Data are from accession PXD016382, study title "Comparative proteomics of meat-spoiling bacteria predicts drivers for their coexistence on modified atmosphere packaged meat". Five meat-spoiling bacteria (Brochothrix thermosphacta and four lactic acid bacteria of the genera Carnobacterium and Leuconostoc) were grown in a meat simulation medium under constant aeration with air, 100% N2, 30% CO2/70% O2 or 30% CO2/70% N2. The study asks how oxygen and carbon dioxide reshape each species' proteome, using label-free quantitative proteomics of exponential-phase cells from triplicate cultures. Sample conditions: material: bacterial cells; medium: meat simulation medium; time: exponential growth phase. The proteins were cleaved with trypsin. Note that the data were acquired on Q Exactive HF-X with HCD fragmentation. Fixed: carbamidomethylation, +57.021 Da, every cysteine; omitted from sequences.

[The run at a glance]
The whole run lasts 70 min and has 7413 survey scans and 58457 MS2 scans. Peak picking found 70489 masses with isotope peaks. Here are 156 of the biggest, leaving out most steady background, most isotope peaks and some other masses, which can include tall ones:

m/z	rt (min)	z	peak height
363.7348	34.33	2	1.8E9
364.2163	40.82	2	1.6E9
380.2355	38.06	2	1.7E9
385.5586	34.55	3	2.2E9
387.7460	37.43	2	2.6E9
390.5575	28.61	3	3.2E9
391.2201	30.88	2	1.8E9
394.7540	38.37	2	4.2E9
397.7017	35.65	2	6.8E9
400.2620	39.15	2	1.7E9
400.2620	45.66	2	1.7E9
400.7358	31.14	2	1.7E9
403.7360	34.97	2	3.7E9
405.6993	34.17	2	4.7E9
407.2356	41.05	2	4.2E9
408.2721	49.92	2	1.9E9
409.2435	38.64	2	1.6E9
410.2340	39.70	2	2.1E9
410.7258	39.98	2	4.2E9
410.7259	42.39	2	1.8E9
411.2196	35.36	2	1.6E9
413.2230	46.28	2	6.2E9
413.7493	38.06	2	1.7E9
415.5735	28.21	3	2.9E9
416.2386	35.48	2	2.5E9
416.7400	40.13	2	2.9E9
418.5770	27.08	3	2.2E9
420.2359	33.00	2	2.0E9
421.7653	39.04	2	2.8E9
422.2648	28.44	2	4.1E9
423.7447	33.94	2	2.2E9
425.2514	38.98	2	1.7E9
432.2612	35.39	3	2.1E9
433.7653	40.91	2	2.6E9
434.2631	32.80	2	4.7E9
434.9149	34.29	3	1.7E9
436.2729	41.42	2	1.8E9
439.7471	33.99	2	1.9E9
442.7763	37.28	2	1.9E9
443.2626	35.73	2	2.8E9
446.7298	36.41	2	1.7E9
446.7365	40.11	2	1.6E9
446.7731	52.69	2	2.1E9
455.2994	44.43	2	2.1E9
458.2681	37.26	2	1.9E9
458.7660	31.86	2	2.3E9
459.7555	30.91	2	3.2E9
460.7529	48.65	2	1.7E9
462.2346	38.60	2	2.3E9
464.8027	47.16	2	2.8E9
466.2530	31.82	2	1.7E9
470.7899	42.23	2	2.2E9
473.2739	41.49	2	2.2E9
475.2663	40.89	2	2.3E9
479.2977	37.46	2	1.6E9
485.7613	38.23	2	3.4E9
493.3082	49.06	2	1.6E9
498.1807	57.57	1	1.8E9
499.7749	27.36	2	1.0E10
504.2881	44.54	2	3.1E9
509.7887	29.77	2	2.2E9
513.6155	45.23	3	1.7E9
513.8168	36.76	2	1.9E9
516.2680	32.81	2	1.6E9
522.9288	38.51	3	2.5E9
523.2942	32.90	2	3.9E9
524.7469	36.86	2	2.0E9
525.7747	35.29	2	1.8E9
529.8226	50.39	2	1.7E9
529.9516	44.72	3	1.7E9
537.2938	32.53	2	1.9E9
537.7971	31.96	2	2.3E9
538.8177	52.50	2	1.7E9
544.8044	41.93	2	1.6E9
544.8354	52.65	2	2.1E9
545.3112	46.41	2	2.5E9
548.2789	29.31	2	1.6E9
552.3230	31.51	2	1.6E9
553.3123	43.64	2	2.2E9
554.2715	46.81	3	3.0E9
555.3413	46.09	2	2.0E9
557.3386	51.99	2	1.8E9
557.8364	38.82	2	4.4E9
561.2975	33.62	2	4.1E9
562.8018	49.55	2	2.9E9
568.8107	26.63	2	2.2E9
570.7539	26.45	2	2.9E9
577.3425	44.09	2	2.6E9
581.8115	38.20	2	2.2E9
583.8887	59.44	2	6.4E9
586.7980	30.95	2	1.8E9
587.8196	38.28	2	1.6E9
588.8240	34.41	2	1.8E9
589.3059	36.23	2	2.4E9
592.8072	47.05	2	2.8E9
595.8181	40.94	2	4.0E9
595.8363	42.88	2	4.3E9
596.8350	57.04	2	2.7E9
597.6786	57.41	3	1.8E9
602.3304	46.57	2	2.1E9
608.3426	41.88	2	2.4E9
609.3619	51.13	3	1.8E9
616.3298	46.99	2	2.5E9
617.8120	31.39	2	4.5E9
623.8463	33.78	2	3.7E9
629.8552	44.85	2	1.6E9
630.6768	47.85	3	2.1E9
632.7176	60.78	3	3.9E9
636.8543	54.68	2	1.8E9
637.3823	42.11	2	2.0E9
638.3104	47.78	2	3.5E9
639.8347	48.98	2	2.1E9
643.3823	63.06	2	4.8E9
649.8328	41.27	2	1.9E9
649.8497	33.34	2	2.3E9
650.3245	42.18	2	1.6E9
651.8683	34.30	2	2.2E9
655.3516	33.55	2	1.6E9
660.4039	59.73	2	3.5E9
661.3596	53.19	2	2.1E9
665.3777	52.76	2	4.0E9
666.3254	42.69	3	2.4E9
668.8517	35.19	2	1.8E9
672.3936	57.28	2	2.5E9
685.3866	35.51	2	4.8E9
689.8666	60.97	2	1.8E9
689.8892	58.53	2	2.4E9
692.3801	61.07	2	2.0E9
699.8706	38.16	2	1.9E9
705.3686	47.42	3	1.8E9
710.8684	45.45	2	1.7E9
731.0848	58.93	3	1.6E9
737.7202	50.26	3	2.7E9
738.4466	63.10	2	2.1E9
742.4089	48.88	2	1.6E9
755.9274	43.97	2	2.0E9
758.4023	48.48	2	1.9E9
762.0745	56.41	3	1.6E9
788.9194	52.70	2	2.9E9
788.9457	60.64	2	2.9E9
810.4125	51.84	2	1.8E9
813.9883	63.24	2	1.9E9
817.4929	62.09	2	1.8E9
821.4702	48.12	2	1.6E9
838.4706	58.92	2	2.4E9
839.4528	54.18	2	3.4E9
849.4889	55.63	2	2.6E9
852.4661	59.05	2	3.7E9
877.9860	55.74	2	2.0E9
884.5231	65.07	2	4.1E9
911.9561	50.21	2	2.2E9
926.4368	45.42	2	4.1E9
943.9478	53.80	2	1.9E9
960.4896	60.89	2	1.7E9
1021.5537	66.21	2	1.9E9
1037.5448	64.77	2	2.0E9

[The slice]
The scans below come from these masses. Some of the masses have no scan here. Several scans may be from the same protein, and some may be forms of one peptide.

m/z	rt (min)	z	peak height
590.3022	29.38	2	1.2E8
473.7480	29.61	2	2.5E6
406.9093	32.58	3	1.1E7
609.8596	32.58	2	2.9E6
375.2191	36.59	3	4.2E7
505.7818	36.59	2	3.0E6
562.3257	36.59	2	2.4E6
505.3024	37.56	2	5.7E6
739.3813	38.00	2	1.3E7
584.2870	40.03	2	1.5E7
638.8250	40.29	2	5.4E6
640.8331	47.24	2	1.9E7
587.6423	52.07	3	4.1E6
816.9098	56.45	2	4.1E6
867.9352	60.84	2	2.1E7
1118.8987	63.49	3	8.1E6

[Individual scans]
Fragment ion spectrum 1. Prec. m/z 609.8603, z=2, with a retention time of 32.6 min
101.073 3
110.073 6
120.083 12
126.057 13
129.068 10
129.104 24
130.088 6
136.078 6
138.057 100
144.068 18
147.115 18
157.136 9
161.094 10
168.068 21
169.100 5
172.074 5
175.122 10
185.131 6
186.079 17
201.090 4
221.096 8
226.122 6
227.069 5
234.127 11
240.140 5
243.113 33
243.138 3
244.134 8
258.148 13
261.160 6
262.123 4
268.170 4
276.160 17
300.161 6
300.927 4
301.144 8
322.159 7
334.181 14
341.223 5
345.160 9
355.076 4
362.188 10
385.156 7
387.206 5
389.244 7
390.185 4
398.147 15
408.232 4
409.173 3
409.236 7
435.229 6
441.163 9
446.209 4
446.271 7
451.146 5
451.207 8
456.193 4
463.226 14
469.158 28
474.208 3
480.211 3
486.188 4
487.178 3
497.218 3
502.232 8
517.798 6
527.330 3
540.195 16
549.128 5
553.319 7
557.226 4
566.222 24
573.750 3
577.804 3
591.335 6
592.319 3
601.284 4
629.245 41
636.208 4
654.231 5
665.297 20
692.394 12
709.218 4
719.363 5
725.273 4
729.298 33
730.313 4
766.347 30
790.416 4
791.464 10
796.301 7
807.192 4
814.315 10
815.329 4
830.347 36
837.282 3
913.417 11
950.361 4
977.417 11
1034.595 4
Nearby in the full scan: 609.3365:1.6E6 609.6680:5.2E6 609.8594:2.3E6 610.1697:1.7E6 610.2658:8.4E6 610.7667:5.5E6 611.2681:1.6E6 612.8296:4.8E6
Putative peptide: LADKVTETTLK (probable, 90%)
Source protein: Uncharacterized protein (BTBSAS_10152, A0A2X0QBR7)
Assigned peaks: y1-H2O = 129.104; y1 = 147.115; y6 = 692.394; y7 = 791.464; a2 = 157.136; y10 2+ = 553.319; y1-NH3 = 130.088; b2 = 185.131; y9 2+ = 517.798; b3 = 300.161; y9 = 1034.595; b5 = 527.330
Looks chimeric with: AGNFTYDEM[+15.9949]R [z=2] - b2 = 129.068; y1 = 175.122; b3 = 243.113; y2 = 322.159; b4 = 390.185; y3 = 451.207; y5 = 729.298; y6 = 830.347; y7 = 977.417

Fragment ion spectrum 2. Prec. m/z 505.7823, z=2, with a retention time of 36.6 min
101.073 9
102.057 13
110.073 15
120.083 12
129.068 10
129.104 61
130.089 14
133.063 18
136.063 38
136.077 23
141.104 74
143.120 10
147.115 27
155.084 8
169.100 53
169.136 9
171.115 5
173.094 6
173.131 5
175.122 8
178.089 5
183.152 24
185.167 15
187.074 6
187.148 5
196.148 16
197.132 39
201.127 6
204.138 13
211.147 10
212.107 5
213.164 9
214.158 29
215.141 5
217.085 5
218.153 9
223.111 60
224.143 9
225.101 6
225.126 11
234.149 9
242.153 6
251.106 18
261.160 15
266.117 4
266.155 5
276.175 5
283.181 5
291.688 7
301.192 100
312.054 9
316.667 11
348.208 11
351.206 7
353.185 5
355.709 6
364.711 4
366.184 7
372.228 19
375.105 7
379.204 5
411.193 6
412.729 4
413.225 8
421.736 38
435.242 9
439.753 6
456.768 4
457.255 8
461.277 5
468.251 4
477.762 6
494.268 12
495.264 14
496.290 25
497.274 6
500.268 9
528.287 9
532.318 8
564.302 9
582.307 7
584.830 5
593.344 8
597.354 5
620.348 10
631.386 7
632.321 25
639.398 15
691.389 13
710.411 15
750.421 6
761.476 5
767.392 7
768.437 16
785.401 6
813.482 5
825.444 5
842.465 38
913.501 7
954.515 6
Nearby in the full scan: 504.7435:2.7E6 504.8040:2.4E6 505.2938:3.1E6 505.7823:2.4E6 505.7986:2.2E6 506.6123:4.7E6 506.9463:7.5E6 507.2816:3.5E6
Putative peptide: PAPIHSFKN (confident, 99%)
Source protein: UPF0210 protein BTBSAS_10170 (BTBSAS_10170, A0A1D2KX52)
Assigned peaks: a2 = 141.104; b2 = 169.100; y7 2+ = 421.736; y7 = 842.465; y5 = 632.321; y1 = 133.063; y2 = 261.160; imm. H = 110.073; int. PIHSFK = 710.411; y4 = 495.264; imm. F = 120.083; int. PIH = 348.208; y5 2+ = 316.667; int. HSFK = 500.268; int. PIHS = 435.242; y8 2+ = 457.255; y7-NH3 2+ = 413.225; y8 = 913.501; precursor-NH3 2+ = 497.274; b8 2+ = 439.753; y7-NH3 = 825.444; b3 = 266.155; y7-H2O 2+ = 412.729

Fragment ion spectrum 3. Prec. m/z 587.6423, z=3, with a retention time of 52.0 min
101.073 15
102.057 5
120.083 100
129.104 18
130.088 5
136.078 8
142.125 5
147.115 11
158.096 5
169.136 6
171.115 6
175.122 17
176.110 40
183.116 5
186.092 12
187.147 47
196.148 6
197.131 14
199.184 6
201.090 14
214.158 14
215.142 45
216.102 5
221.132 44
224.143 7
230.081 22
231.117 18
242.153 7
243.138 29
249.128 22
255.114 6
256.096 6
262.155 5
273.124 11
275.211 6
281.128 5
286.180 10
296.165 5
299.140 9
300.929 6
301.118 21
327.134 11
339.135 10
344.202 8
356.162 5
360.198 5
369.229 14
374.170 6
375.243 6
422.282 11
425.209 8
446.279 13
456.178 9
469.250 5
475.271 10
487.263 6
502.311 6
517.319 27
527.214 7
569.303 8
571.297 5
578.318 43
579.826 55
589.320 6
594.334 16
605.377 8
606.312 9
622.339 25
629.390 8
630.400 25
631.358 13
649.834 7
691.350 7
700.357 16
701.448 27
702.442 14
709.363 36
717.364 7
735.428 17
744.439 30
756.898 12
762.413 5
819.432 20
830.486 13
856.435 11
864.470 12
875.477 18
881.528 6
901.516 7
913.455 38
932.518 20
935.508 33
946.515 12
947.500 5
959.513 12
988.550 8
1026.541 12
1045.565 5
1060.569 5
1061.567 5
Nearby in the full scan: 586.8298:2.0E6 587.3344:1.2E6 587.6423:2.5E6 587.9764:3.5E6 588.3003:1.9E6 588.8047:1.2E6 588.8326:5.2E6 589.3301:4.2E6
Putative peptide: FTLTGSQLGFN[+0.9840]GDFKK (confident, 99%)
Source protein: L,D-TPase catalytic domain-containing protein (BTBSAS_40101, A0A2X0QY02)
Assigned peaks: imm. F = 120.083; a2 = 221.132; y8 = 913.455; y6 = 709.363; b2 = 249.128; b2-H2O = 231.117; y1-H2O = 129.104; y5 = 594.334; y13 2+ = 700.357; imm. Q = 101.073; y14 2+ = 756.898; y9 = 1026.541; y3 = 422.282; int. GSQ = 273.124; y1 = 147.115; y7 = 856.435; b3-H2O = 344.202; b7-H2O = 717.364; y12 2+ = 649.834; y6-H2O = 691.350; y2 = 275.211; int. GSQ-H2O = 255.114; int. TGSQ = 374.170; y1-NH3 = 130.088

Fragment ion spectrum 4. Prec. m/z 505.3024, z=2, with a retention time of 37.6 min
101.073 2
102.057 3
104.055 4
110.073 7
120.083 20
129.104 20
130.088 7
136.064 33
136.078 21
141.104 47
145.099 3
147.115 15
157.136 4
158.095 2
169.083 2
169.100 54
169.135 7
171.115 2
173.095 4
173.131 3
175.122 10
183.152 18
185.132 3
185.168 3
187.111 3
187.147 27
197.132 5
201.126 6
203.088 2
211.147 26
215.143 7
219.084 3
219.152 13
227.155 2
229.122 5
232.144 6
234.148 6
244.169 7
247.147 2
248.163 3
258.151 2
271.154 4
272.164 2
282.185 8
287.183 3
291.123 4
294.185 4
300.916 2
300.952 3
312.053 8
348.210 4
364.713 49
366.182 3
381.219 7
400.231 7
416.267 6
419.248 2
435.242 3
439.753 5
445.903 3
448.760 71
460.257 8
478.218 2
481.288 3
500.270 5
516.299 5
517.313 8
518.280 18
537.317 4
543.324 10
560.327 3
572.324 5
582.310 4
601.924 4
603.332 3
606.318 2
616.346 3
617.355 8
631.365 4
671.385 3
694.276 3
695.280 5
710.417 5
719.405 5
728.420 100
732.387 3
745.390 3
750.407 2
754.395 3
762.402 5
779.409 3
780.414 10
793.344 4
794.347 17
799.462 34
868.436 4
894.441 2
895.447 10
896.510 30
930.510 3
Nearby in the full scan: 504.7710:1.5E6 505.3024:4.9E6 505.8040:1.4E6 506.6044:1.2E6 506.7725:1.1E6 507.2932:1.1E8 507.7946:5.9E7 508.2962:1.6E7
Putative peptide: IPAPIHSFK (confident, 99%)
Source protein: UPF0210 protein BTBSAS_10170 (BTBSAS_10170, A0A1D2KX52)
Assigned peaks: y6 = 728.420; y8 2+ = 448.760; int. PA = 169.100; y6 2+ = 364.713; int. PA-CO = 141.104; y7 = 799.462; y8 = 896.510; b2 = 211.147; y1-H2O = 129.104; imm. F = 120.083; y4 = 518.280; a2 = 183.152; y1 = 147.115; b3 = 282.185; y7 2+ = 400.231; y3 = 381.219; y1-NH3 = 130.088; imm. H = 110.073; y8-H2O 2+ = 439.753; y4-H2O = 500.270; int. PAPIH = 516.299; int. PIHSF = 582.310; y5 = 631.365; y2 = 294.185; int. PIH = 348.210; int. PIHS = 435.242; int. PAPIHS = 603.332; int. APIH = 419.248

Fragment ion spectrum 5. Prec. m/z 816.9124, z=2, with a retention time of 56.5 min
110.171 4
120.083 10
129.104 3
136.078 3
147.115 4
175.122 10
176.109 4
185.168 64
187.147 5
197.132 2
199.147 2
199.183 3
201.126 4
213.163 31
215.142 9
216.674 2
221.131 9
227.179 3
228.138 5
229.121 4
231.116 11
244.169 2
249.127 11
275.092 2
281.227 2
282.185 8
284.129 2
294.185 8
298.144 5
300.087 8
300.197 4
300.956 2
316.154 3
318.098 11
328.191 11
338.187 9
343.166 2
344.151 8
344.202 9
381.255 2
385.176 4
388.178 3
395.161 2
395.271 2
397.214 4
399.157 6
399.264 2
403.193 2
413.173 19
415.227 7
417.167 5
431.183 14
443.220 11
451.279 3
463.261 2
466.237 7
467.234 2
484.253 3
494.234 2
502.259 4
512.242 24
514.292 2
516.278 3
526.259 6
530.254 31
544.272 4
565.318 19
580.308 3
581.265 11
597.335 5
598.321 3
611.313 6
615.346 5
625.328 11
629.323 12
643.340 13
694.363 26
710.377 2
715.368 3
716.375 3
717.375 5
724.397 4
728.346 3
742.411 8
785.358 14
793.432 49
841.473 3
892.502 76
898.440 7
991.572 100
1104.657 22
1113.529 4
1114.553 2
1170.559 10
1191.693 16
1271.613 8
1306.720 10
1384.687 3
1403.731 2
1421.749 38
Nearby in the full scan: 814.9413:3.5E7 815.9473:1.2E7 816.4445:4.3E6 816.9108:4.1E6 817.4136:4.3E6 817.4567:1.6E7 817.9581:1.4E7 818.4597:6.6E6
Compared with scan 3, this peptide measures about 128.09 Da lighter. Recurring here: that scan's b2 and y1. Moved by the same mass: that scan's y3 to 294.185 (y2 here), y5 to 466.237 (y4 here), y6 to 581.265 (y5 here), y8 to 785.358 (y7 here), y9 to 898.440 (y8 here).
Putative peptide: FTLTGSQLGFN[+0.9840]GDFK (probable, 90%)
Source protein: L,D-TPase catalytic domain-containing protein (BTBSAS_40101, A0A2X0QY02)
Assigned peaks: y7 = 785.358; b2-H2O = 231.116; y5 = 581.265; b2 = 249.127; imm. F = 120.083; y11 = 1170.559; a2 = 221.131; b3-H2O = 344.202; y2 = 294.185; y12 = 1271.613; y4 = 466.237; y8 = 898.440; y10 = 1113.529; y1 = 147.115; y13 = 1384.687; y1-H2O = 129.104; b4 = 463.261

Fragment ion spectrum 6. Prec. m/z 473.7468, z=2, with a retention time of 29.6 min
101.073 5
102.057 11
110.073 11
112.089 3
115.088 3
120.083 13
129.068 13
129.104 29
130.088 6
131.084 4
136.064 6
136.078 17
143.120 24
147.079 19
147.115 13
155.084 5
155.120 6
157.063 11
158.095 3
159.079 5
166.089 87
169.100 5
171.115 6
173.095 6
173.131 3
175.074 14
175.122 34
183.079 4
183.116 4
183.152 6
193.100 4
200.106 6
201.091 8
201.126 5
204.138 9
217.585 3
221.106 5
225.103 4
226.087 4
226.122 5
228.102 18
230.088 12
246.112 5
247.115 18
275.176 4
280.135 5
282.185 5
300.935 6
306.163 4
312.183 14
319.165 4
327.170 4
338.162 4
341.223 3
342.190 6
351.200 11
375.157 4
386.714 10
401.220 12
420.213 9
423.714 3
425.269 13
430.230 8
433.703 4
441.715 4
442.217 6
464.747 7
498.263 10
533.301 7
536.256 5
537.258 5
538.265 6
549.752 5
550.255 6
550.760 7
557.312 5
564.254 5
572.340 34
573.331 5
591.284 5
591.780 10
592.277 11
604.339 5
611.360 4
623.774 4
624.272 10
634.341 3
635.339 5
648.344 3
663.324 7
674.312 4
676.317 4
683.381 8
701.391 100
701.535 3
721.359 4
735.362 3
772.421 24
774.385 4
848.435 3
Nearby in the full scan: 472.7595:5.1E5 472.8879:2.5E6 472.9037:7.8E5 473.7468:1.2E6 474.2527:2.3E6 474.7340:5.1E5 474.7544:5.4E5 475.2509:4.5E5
Putative peptide: SSAEFIHR (confident, 99%)
Source protein: UPF0210 protein BTBSAS_10170 (BTBSAS_10170, A0A1D2KX52)
Assigned peaks: y5 = 701.391; y4 = 572.340; y1 = 175.122; y6 = 772.421; a2 = 147.079; b3-H2O = 228.102; y2 = 312.183; b2 = 175.074; y3 = 425.269; imm. F = 120.083; imm. H = 110.073; imm. E = 102.057; b2-H2O = 157.063; y5 2+ = 351.200; y6 2+ = 386.714; y7 2+ = 430.230; precursor-H2O 2+ = 464.747; y5-H2O 2+ = 342.190; b3 = 246.112; b4 = 375.157; y1-NH3 = 158.095; imm. R-NH3 = 112.089

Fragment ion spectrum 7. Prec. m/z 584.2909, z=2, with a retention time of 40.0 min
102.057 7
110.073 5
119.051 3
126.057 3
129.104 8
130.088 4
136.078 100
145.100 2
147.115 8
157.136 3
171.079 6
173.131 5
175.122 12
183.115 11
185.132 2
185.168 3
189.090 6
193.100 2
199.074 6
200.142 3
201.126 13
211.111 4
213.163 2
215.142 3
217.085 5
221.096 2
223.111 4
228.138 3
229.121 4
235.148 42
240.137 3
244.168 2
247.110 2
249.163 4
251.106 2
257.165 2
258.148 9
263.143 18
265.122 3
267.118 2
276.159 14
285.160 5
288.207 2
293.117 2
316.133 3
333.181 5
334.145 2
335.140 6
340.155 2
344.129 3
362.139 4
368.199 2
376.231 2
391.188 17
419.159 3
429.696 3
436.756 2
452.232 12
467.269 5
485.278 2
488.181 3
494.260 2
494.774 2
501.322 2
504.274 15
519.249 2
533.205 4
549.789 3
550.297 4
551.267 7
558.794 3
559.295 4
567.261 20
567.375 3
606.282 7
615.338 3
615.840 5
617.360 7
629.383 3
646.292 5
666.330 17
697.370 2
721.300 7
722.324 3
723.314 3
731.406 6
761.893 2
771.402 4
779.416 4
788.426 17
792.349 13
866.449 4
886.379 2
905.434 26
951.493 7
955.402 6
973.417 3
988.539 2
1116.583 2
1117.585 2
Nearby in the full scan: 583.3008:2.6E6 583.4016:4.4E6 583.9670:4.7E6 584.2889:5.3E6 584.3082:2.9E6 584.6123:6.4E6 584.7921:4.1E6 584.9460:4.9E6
Putative peptide: ESYGNIIDEK (confident, 99%)
Source protein: L,D-TPase catalytic domain-containing protein (BTBSAS_40101, A0A2X0QY02)
Assigned peaks: imm. Y = 136.078; y7 = 788.426; y3 = 391.188; y4 = 504.274; y2 = 276.159; y2-H2O = 258.148; y1-H2O = 129.104; y1 = 147.115; a1 = 102.057; y8 = 951.493; y5 = 617.360; int. YGN = 335.140; a2 = 189.090; b2-H2O = 199.074; y6 = 731.406; b6-H2O = 646.292; int. GNI = 285.160; b2 = 217.085; b3-H2O = 362.139; b5-H2O = 533.205; y7-NH3 = 771.402; y1-NH3 = 130.088; b4-H2O = 419.159

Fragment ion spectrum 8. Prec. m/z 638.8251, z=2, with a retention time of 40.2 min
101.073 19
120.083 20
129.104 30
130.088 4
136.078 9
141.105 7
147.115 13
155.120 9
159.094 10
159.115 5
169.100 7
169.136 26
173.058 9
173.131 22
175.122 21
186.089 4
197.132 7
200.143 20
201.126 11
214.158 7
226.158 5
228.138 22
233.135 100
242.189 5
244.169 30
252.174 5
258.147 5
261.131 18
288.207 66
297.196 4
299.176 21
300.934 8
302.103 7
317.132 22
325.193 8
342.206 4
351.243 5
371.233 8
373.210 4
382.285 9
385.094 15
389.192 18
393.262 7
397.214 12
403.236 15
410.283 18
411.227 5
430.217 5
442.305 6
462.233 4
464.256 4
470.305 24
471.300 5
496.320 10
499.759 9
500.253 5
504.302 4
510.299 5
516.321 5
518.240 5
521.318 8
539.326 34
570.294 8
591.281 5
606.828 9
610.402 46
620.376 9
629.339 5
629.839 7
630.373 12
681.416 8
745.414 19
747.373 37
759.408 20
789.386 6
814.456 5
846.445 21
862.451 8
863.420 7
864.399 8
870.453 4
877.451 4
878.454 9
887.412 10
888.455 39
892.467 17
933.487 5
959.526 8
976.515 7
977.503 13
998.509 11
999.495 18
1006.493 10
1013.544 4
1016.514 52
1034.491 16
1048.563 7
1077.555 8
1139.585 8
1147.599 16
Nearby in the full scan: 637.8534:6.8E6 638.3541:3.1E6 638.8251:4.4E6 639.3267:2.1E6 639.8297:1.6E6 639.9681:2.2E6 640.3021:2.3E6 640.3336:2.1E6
Putative peptide: M[+15.9949]IQEENLDIR (confident, 99%)
Source protein: UPF0210 protein BTBSAS_10170 (BTBSAS_10170, A0A1D2KX52)
Assigned peaks: a2 = 233.135; y2 = 288.207; y8 = 1016.514; y7 = 888.455; y1 = 175.122; y6 = 759.408; imm. Q = 101.073; b3 = 389.192; b2 = 261.131; y8-NH3 = 999.495; y3 = 403.236; y5 = 630.373; y8-H2O = 998.509; y8-H2O 2+ = 499.759; precursor-CH4SO 2+ = 606.828; b3-CH4SO = 325.193; b2-CH4SO = 197.132; y8-NH3 2+ = 500.253; b4 = 518.240; y4 = 516.321; int. LDI = 342.206; y7-H2O = 870.453
Looks chimeric with: MGQLVGVEASER [z=2] - b3 = 317.132; b4 = 430.217; y5 = 591.281; y7 = 747.373; y8 = 846.445; y9 = 959.526

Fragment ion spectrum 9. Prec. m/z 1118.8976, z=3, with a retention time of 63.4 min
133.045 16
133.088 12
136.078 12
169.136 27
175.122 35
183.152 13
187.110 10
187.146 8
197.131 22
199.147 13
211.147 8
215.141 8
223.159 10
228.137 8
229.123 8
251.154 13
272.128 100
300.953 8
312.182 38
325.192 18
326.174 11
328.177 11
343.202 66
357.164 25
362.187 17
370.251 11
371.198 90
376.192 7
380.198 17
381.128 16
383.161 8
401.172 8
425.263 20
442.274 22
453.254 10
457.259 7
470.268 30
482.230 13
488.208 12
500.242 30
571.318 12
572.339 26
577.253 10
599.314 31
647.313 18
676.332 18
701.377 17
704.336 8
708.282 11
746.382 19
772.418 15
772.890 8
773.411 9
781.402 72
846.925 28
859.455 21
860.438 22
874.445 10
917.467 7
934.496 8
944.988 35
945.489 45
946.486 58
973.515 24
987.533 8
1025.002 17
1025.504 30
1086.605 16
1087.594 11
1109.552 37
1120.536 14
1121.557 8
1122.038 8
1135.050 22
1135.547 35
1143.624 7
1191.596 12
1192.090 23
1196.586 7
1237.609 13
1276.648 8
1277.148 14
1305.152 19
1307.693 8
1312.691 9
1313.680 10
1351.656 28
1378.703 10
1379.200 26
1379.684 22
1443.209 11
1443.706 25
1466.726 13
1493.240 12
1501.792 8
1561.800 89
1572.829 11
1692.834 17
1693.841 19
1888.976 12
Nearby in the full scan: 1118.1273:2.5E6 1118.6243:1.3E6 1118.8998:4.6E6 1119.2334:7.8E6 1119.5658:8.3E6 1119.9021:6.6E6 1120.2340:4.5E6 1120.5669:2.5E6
Against scan 6, the neutral mass is about 2408.19 Da heavier. Recurring here: scan 6's y1, y2, y3, y4, y5 and y6.
Putative peptide: VGDVVEFGGLLGYCPVMPINQYSSAEFIHR (confident, 99%)
Source protein: UPF0210 protein BTBSAS_10170 (BTBSAS_10170, A0A1D2KX52)
Assigned peaks: b3 = 272.128; b4 = 371.198; y13 = 1561.800; y13 2+ = 781.402; a4 = 343.202; y8 = 946.486; y16 2+ isotope = 945.489; y2 = 312.182; y9 = 1109.552; y16 2+ = 944.988; y1 = 175.122; y19 2+ isotope = 1135.547; b6 = 599.314; y17 2+ isotope = 1025.504; b5 = 470.268; y14 2+ = 846.925; y11 = 1351.656; int. PV-CO = 169.136; y4 = 572.339; y24 2+ isotope = 1379.200; int. CPV = 357.164; y25 2+ isotope = 1443.706; b10 = 973.515; y20 2+ isotope = 1192.090; int. PV = 197.131; y19 2+ = 1135.050; a5 = 442.274; y7 = 859.455; y3 = 425.263; y14 isotope = 1693.841; y23 2+ = 1305.152; b7 = 746.382; int. PIN = 325.192; y11 2+ = 676.332; y5 = 701.377; y14 = 1692.834; y17 2+ = 1025.002; int. GYC = 381.128; imm. C(cam) = 133.045; b11 = 1086.605; y6 = 772.418; y22 2+ isotope = 1277.148; int. IH = 251.154; y10 = 1237.609; int. PI-CO = 183.152; int. VV = 199.147; b14 = 1466.726; imm. Y = 136.078; y20 2+ = 1191.596; a6 = 571.318; int. CPVM = 488.208; y16 = 1888.976; y25 2+ = 1443.209; int. PINQ = 453.254; int. IH-CO = 223.159; y24 2+ = 1378.703; int. VE = 229.123; y13-NH3 2+ = 772.890; int. IN = 228.137; y22 2+ = 1276.648; int. PI = 211.147; int. VEF = 376.192; b12 = 1143.624

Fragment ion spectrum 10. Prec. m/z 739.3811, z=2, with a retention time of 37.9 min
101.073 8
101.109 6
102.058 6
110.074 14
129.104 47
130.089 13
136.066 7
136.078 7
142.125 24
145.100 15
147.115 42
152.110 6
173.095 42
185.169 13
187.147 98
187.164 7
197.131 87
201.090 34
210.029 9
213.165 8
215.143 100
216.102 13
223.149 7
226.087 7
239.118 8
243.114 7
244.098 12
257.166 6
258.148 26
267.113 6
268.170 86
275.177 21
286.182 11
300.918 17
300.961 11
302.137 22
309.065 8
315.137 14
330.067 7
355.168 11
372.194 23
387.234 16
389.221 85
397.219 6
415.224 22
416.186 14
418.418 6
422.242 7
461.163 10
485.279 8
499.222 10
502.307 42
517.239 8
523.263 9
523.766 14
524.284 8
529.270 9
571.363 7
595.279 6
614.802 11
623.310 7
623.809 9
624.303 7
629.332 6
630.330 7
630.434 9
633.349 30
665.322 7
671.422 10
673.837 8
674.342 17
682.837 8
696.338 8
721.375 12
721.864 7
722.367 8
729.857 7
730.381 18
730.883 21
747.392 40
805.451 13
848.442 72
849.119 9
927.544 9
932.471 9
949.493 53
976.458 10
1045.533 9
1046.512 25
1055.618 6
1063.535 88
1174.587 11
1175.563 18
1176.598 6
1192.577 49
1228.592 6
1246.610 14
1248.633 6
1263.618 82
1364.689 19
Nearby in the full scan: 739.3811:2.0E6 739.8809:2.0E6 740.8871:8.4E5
Putative peptide: ITAENTTNMLNQK (confident, 99%)
Source protein: L,D-TPase catalytic domain-containing protein (BTBSAS_40101, A0A2X0QY02)
Assigned peaks: b2 = 215.143; a2 = 187.147; y9 = 1063.535; b2-H2O = 197.131; b3-H2O = 268.170; y3 = 389.221; y11 = 1263.618; y7 = 848.442; y8 = 949.493; y10 = 1192.577; y1-H2O = 129.104; y1 = 147.115; y4 = 502.307; int. TA = 173.095; y6 = 747.392; int. AE = 201.090; y5 = 633.349; y2-NH3 = 258.148; y9-NH3 = 1046.512; y3-NH3 = 372.194; b4 = 415.224; int. TAE = 302.137; precursor-H2O 2+ isotope = 730.883; y2 = 275.177; precursor-H2O 2+ = 730.381; y10-NH3 = 1175.563; int. TA-CO = 145.100; int. TAEN = 416.186; int. AEN = 315.137; int. NT = 216.102; y1-NH3 = 130.089; int. EN = 244.098; b3 = 286.182; b9 = 976.458; y8-NH3 = 932.471; b5 = 529.270; y9-H2O = 1045.533; y11-H2O 2+ isotope = 623.809; y9-H2O 2+ = 523.263; y4-NH3 = 485.279; y12 2+ = 682.837; imm. Q = 101.073; y12-H2O 2+ = 673.837; int. EN-H2O = 226.087; y11-H2O 2+ = 623.310; int. NQ = 243.114; b4-H2O = 397.219; y2-H2O = 257.166; imm. E = 102.058; imm. K = 101.109

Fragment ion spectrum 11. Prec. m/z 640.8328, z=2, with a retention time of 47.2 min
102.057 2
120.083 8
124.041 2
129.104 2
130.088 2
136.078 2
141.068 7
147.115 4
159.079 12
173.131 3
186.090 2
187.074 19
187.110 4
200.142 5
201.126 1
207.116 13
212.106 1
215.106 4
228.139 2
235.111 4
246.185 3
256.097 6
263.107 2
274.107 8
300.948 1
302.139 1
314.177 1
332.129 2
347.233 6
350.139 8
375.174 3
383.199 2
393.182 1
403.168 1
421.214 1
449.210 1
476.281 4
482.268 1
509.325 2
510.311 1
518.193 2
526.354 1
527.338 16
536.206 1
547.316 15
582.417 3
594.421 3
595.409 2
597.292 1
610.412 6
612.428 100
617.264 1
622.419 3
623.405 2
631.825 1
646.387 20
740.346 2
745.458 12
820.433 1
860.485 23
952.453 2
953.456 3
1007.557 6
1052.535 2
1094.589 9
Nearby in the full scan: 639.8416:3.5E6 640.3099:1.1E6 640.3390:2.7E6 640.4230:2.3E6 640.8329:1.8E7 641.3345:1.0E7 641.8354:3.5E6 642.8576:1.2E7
Putative peptide: GESFDVVAETVK (confident, 99%)
Source protein: UPF0210 protein BTBSAS_10170 (BTBSAS_10170, A0A1D2KX52)
Assigned peaks: y8 = 860.485; y6 = 646.387; b2 = 187.074; y5 = 547.316; int. SF-CO = 207.116; a2 = 159.079; y7 = 745.458; y10 = 1094.589; int. SFD = 350.139; b3 = 274.107; imm. F = 120.083; y9 = 1007.557; b3-H2O = 256.097; y3 = 347.233; int. SF = 235.111; int. DV = 215.106; y1 = 147.115; int. DV-CO = 187.110; y4 = 476.281; int. TV-CO = 173.131; y2 = 246.185; y1-NH3 = 130.088; int. FD = 263.107; y1-H2O = 129.104; imm. E = 102.057; int. SFD-H2O = 332.129; b5-H2O = 518.193; int. TV = 201.126; b4-H2O = 403.168; int. SFDV = 449.210; precursor-H2O 2+ = 631.825; int. AET = 302.139; int. DVV = 314.177; b6-H2O = 617.264; b5 = 536.206

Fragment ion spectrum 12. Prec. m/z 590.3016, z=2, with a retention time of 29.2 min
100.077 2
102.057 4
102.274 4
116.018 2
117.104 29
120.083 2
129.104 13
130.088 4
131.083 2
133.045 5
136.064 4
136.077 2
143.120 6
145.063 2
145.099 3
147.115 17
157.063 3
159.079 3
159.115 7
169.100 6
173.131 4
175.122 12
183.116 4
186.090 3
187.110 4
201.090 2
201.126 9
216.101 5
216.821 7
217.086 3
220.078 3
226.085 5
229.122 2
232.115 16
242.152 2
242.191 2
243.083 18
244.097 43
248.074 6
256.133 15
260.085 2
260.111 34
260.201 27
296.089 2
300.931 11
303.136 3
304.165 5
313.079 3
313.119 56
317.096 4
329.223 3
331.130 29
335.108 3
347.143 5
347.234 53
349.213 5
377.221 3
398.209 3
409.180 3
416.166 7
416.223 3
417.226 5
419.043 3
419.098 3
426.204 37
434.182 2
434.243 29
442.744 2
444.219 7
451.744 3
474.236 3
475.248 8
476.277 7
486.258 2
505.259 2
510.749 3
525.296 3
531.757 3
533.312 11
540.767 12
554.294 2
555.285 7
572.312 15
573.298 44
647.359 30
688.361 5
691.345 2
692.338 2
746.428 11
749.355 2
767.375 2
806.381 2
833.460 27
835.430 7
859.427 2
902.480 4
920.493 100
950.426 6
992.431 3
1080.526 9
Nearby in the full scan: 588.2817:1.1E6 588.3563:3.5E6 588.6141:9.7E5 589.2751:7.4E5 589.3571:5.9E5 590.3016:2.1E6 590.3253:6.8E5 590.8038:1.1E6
Putative peptide: VCSSVNVGTTR (confident, 99%)
Source protein: UPF0210 protein BTBSAS_10170 (BTBSAS_10170, A0A1D2KX52)
Assigned peaks: y9 = 920.493; b2 = 260.111; y6 = 647.359; y4 = 434.243; y8 = 833.460; a2 = 232.115; y10 2+ = 540.767; y1 = 175.122; y7 = 746.428; y5 = 533.312; y10 = 1080.526; b4-H2O = 416.166; imm. C(cam) = 133.045; b3 = 347.143; y9-H2O = 902.480; int. CSS-H2O = 317.096; y10-H2O 2+ = 531.757; y9-H2O 2+ = 451.744; int. CSS = 335.108; y3 = 377.221; b4 = 434.182

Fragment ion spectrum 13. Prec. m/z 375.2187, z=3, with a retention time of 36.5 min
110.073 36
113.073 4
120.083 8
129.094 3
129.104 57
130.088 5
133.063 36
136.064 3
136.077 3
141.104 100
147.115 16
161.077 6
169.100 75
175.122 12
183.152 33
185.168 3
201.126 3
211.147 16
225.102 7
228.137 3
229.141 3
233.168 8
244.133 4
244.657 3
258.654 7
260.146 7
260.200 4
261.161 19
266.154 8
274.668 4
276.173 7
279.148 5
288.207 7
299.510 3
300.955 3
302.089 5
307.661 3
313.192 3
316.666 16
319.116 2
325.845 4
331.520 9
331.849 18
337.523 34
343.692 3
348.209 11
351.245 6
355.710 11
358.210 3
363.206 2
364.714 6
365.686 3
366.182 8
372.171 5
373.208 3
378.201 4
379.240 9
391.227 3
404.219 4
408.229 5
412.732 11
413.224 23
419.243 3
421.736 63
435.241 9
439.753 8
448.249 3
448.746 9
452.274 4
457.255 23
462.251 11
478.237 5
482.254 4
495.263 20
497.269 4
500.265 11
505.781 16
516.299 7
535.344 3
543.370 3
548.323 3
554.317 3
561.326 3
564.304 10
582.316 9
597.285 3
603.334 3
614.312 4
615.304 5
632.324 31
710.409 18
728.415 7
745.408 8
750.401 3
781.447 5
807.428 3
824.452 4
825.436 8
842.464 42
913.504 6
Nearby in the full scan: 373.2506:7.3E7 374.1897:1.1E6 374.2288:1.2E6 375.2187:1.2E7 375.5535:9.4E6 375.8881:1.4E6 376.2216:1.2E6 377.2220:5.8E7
Compared with scan 2, the neutral mass is about 113.08 Da heavier. The two peak together, so the shorter may have broken off the longer in the ion source. Shared peaks include that scan's y2, y4, y5, y5 2+, y7, y7 2+, y8 and y8 2+. Shifted by that mass: scan 2's b3 to 379.240 (b4 here).
Putative peptide: IPAPIHSFKN (confident, 99%)
Source protein: UPF0210 protein BTBSAS_10170 (BTBSAS_10170, A0A1D2KX52)
Assigned peaks: int. PA-CO = 141.104; int. PA = 169.100; y7 2+ = 421.736; y7 = 842.464; imm. H = 110.073; y1 = 133.063; y9 3+ = 337.523; a2 = 183.152; y5 = 632.324; y7-NH3 2+ = 413.224; y8 2+ = 457.255; y4 = 495.263; y2 = 261.161; int. PIHSFK = 710.409; y9 2+ = 505.781; b2 = 211.147; y5 2+ = 316.666; int. PIH = 348.209; y7-H2O 2+ = 412.732; int. HSFK = 500.265; b4 = 379.240; int. PIHSF = 582.316; y8-NH3 2+ = 448.746; int. PIHS = 435.241; imm. F = 120.083; y7-NH3 = 825.436; y6 = 745.408; int. PAP = 266.154; int. FK = 276.173; int. HS = 225.102; int. PAPIH = 516.299; y8 = 913.504; a4 = 351.245; y3 = 408.229; y5-NH3 = 615.304; int. HSF = 372.171; y4-NH3 = 478.237; y2-NH3 = 244.133; y5-H2O = 614.312; y7-H2O = 824.452; y9-NH3 2+ = 497.269; y6 2+ = 373.208; int. PAPIHS = 603.334; int. APIH = 419.243; y8-H2O 2+ = 448.249; y5-H2O 2+ = 307.661; int. SFK = 363.206

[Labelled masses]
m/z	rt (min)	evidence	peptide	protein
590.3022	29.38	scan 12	VCSSVNVGTTR	UPF0210 protein BTBSAS_10170 (A0A1D2KX52)
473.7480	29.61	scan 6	SSAEFIHR	UPF0210 protein BTBSAS_10170 (A0A1D2KX52)
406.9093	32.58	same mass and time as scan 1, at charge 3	LADKVTETTLK	Uncharacterized protein (A0A2X0QBR7)
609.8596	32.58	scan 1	LADKVTETTLK	Uncharacterized protein (A0A2X0QBR7)
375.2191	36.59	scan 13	IPAPIHSFKN	UPF0210 protein BTBSAS_10170 (A0A1D2KX52)
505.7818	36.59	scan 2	PAPIHSFKN	UPF0210 protein BTBSAS_10170 (A0A1D2KX52)
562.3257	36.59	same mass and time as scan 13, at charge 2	IPAPIHSFKN	UPF0210 protein BTBSAS_10170 (A0A1D2KX52)
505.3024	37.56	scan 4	IPAPIHSFK	UPF0210 protein BTBSAS_10170 (A0A1D2KX52)
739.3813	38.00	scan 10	ITAENTTNMLNQK	L,D-TPase catalytic domain-containing protein (A0A2X0QY02)
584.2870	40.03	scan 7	ESYGNIIDEK	L,D-TPase catalytic domain-containing protein (A0A2X0QY02)
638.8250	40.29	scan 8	M[+15.9949]IQEENLDIR	UPF0210 protein BTBSAS_10170 (A0A1D2KX52)
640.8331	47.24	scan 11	GESFDVVAETVK	UPF0210 protein BTBSAS_10170 (A0A1D2KX52)
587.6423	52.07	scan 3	FTLTGSQLGFN[+0.9840]GDFKK	L,D-TPase catalytic domain-containing protein (A0A2X0QY02)
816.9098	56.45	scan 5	FTLTGSQLGFN[+0.9840]GDFK	L,D-TPase catalytic domain-containing protein (A0A2X0QY02)
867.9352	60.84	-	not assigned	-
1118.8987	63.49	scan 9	VGDVVEFGGLLGYCPVMPINQYSSAEFIHR	UPF0210 protein BTBSAS_10170 (A0A1D2KX52)

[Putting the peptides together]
- Scans 2, 4, 6, 8, 9, 11, 12 and 13: 8 peptides of UPF0210 protein BTBSAS_10170 (BTBSAS_10170, A0A1D2KX52). These scans cover residues 12-21, 143-153, 232-243, 409-438 and 442-451 of its 451 residues.
- Scans 3, 5, 7 and 10: 4 peptides of L,D-TPase catalytic domain-containing protein (BTBSAS_40101, A0A2X0QY02). These scans cover residues 73-88, 112-124 and 160-169 of its 454 residues.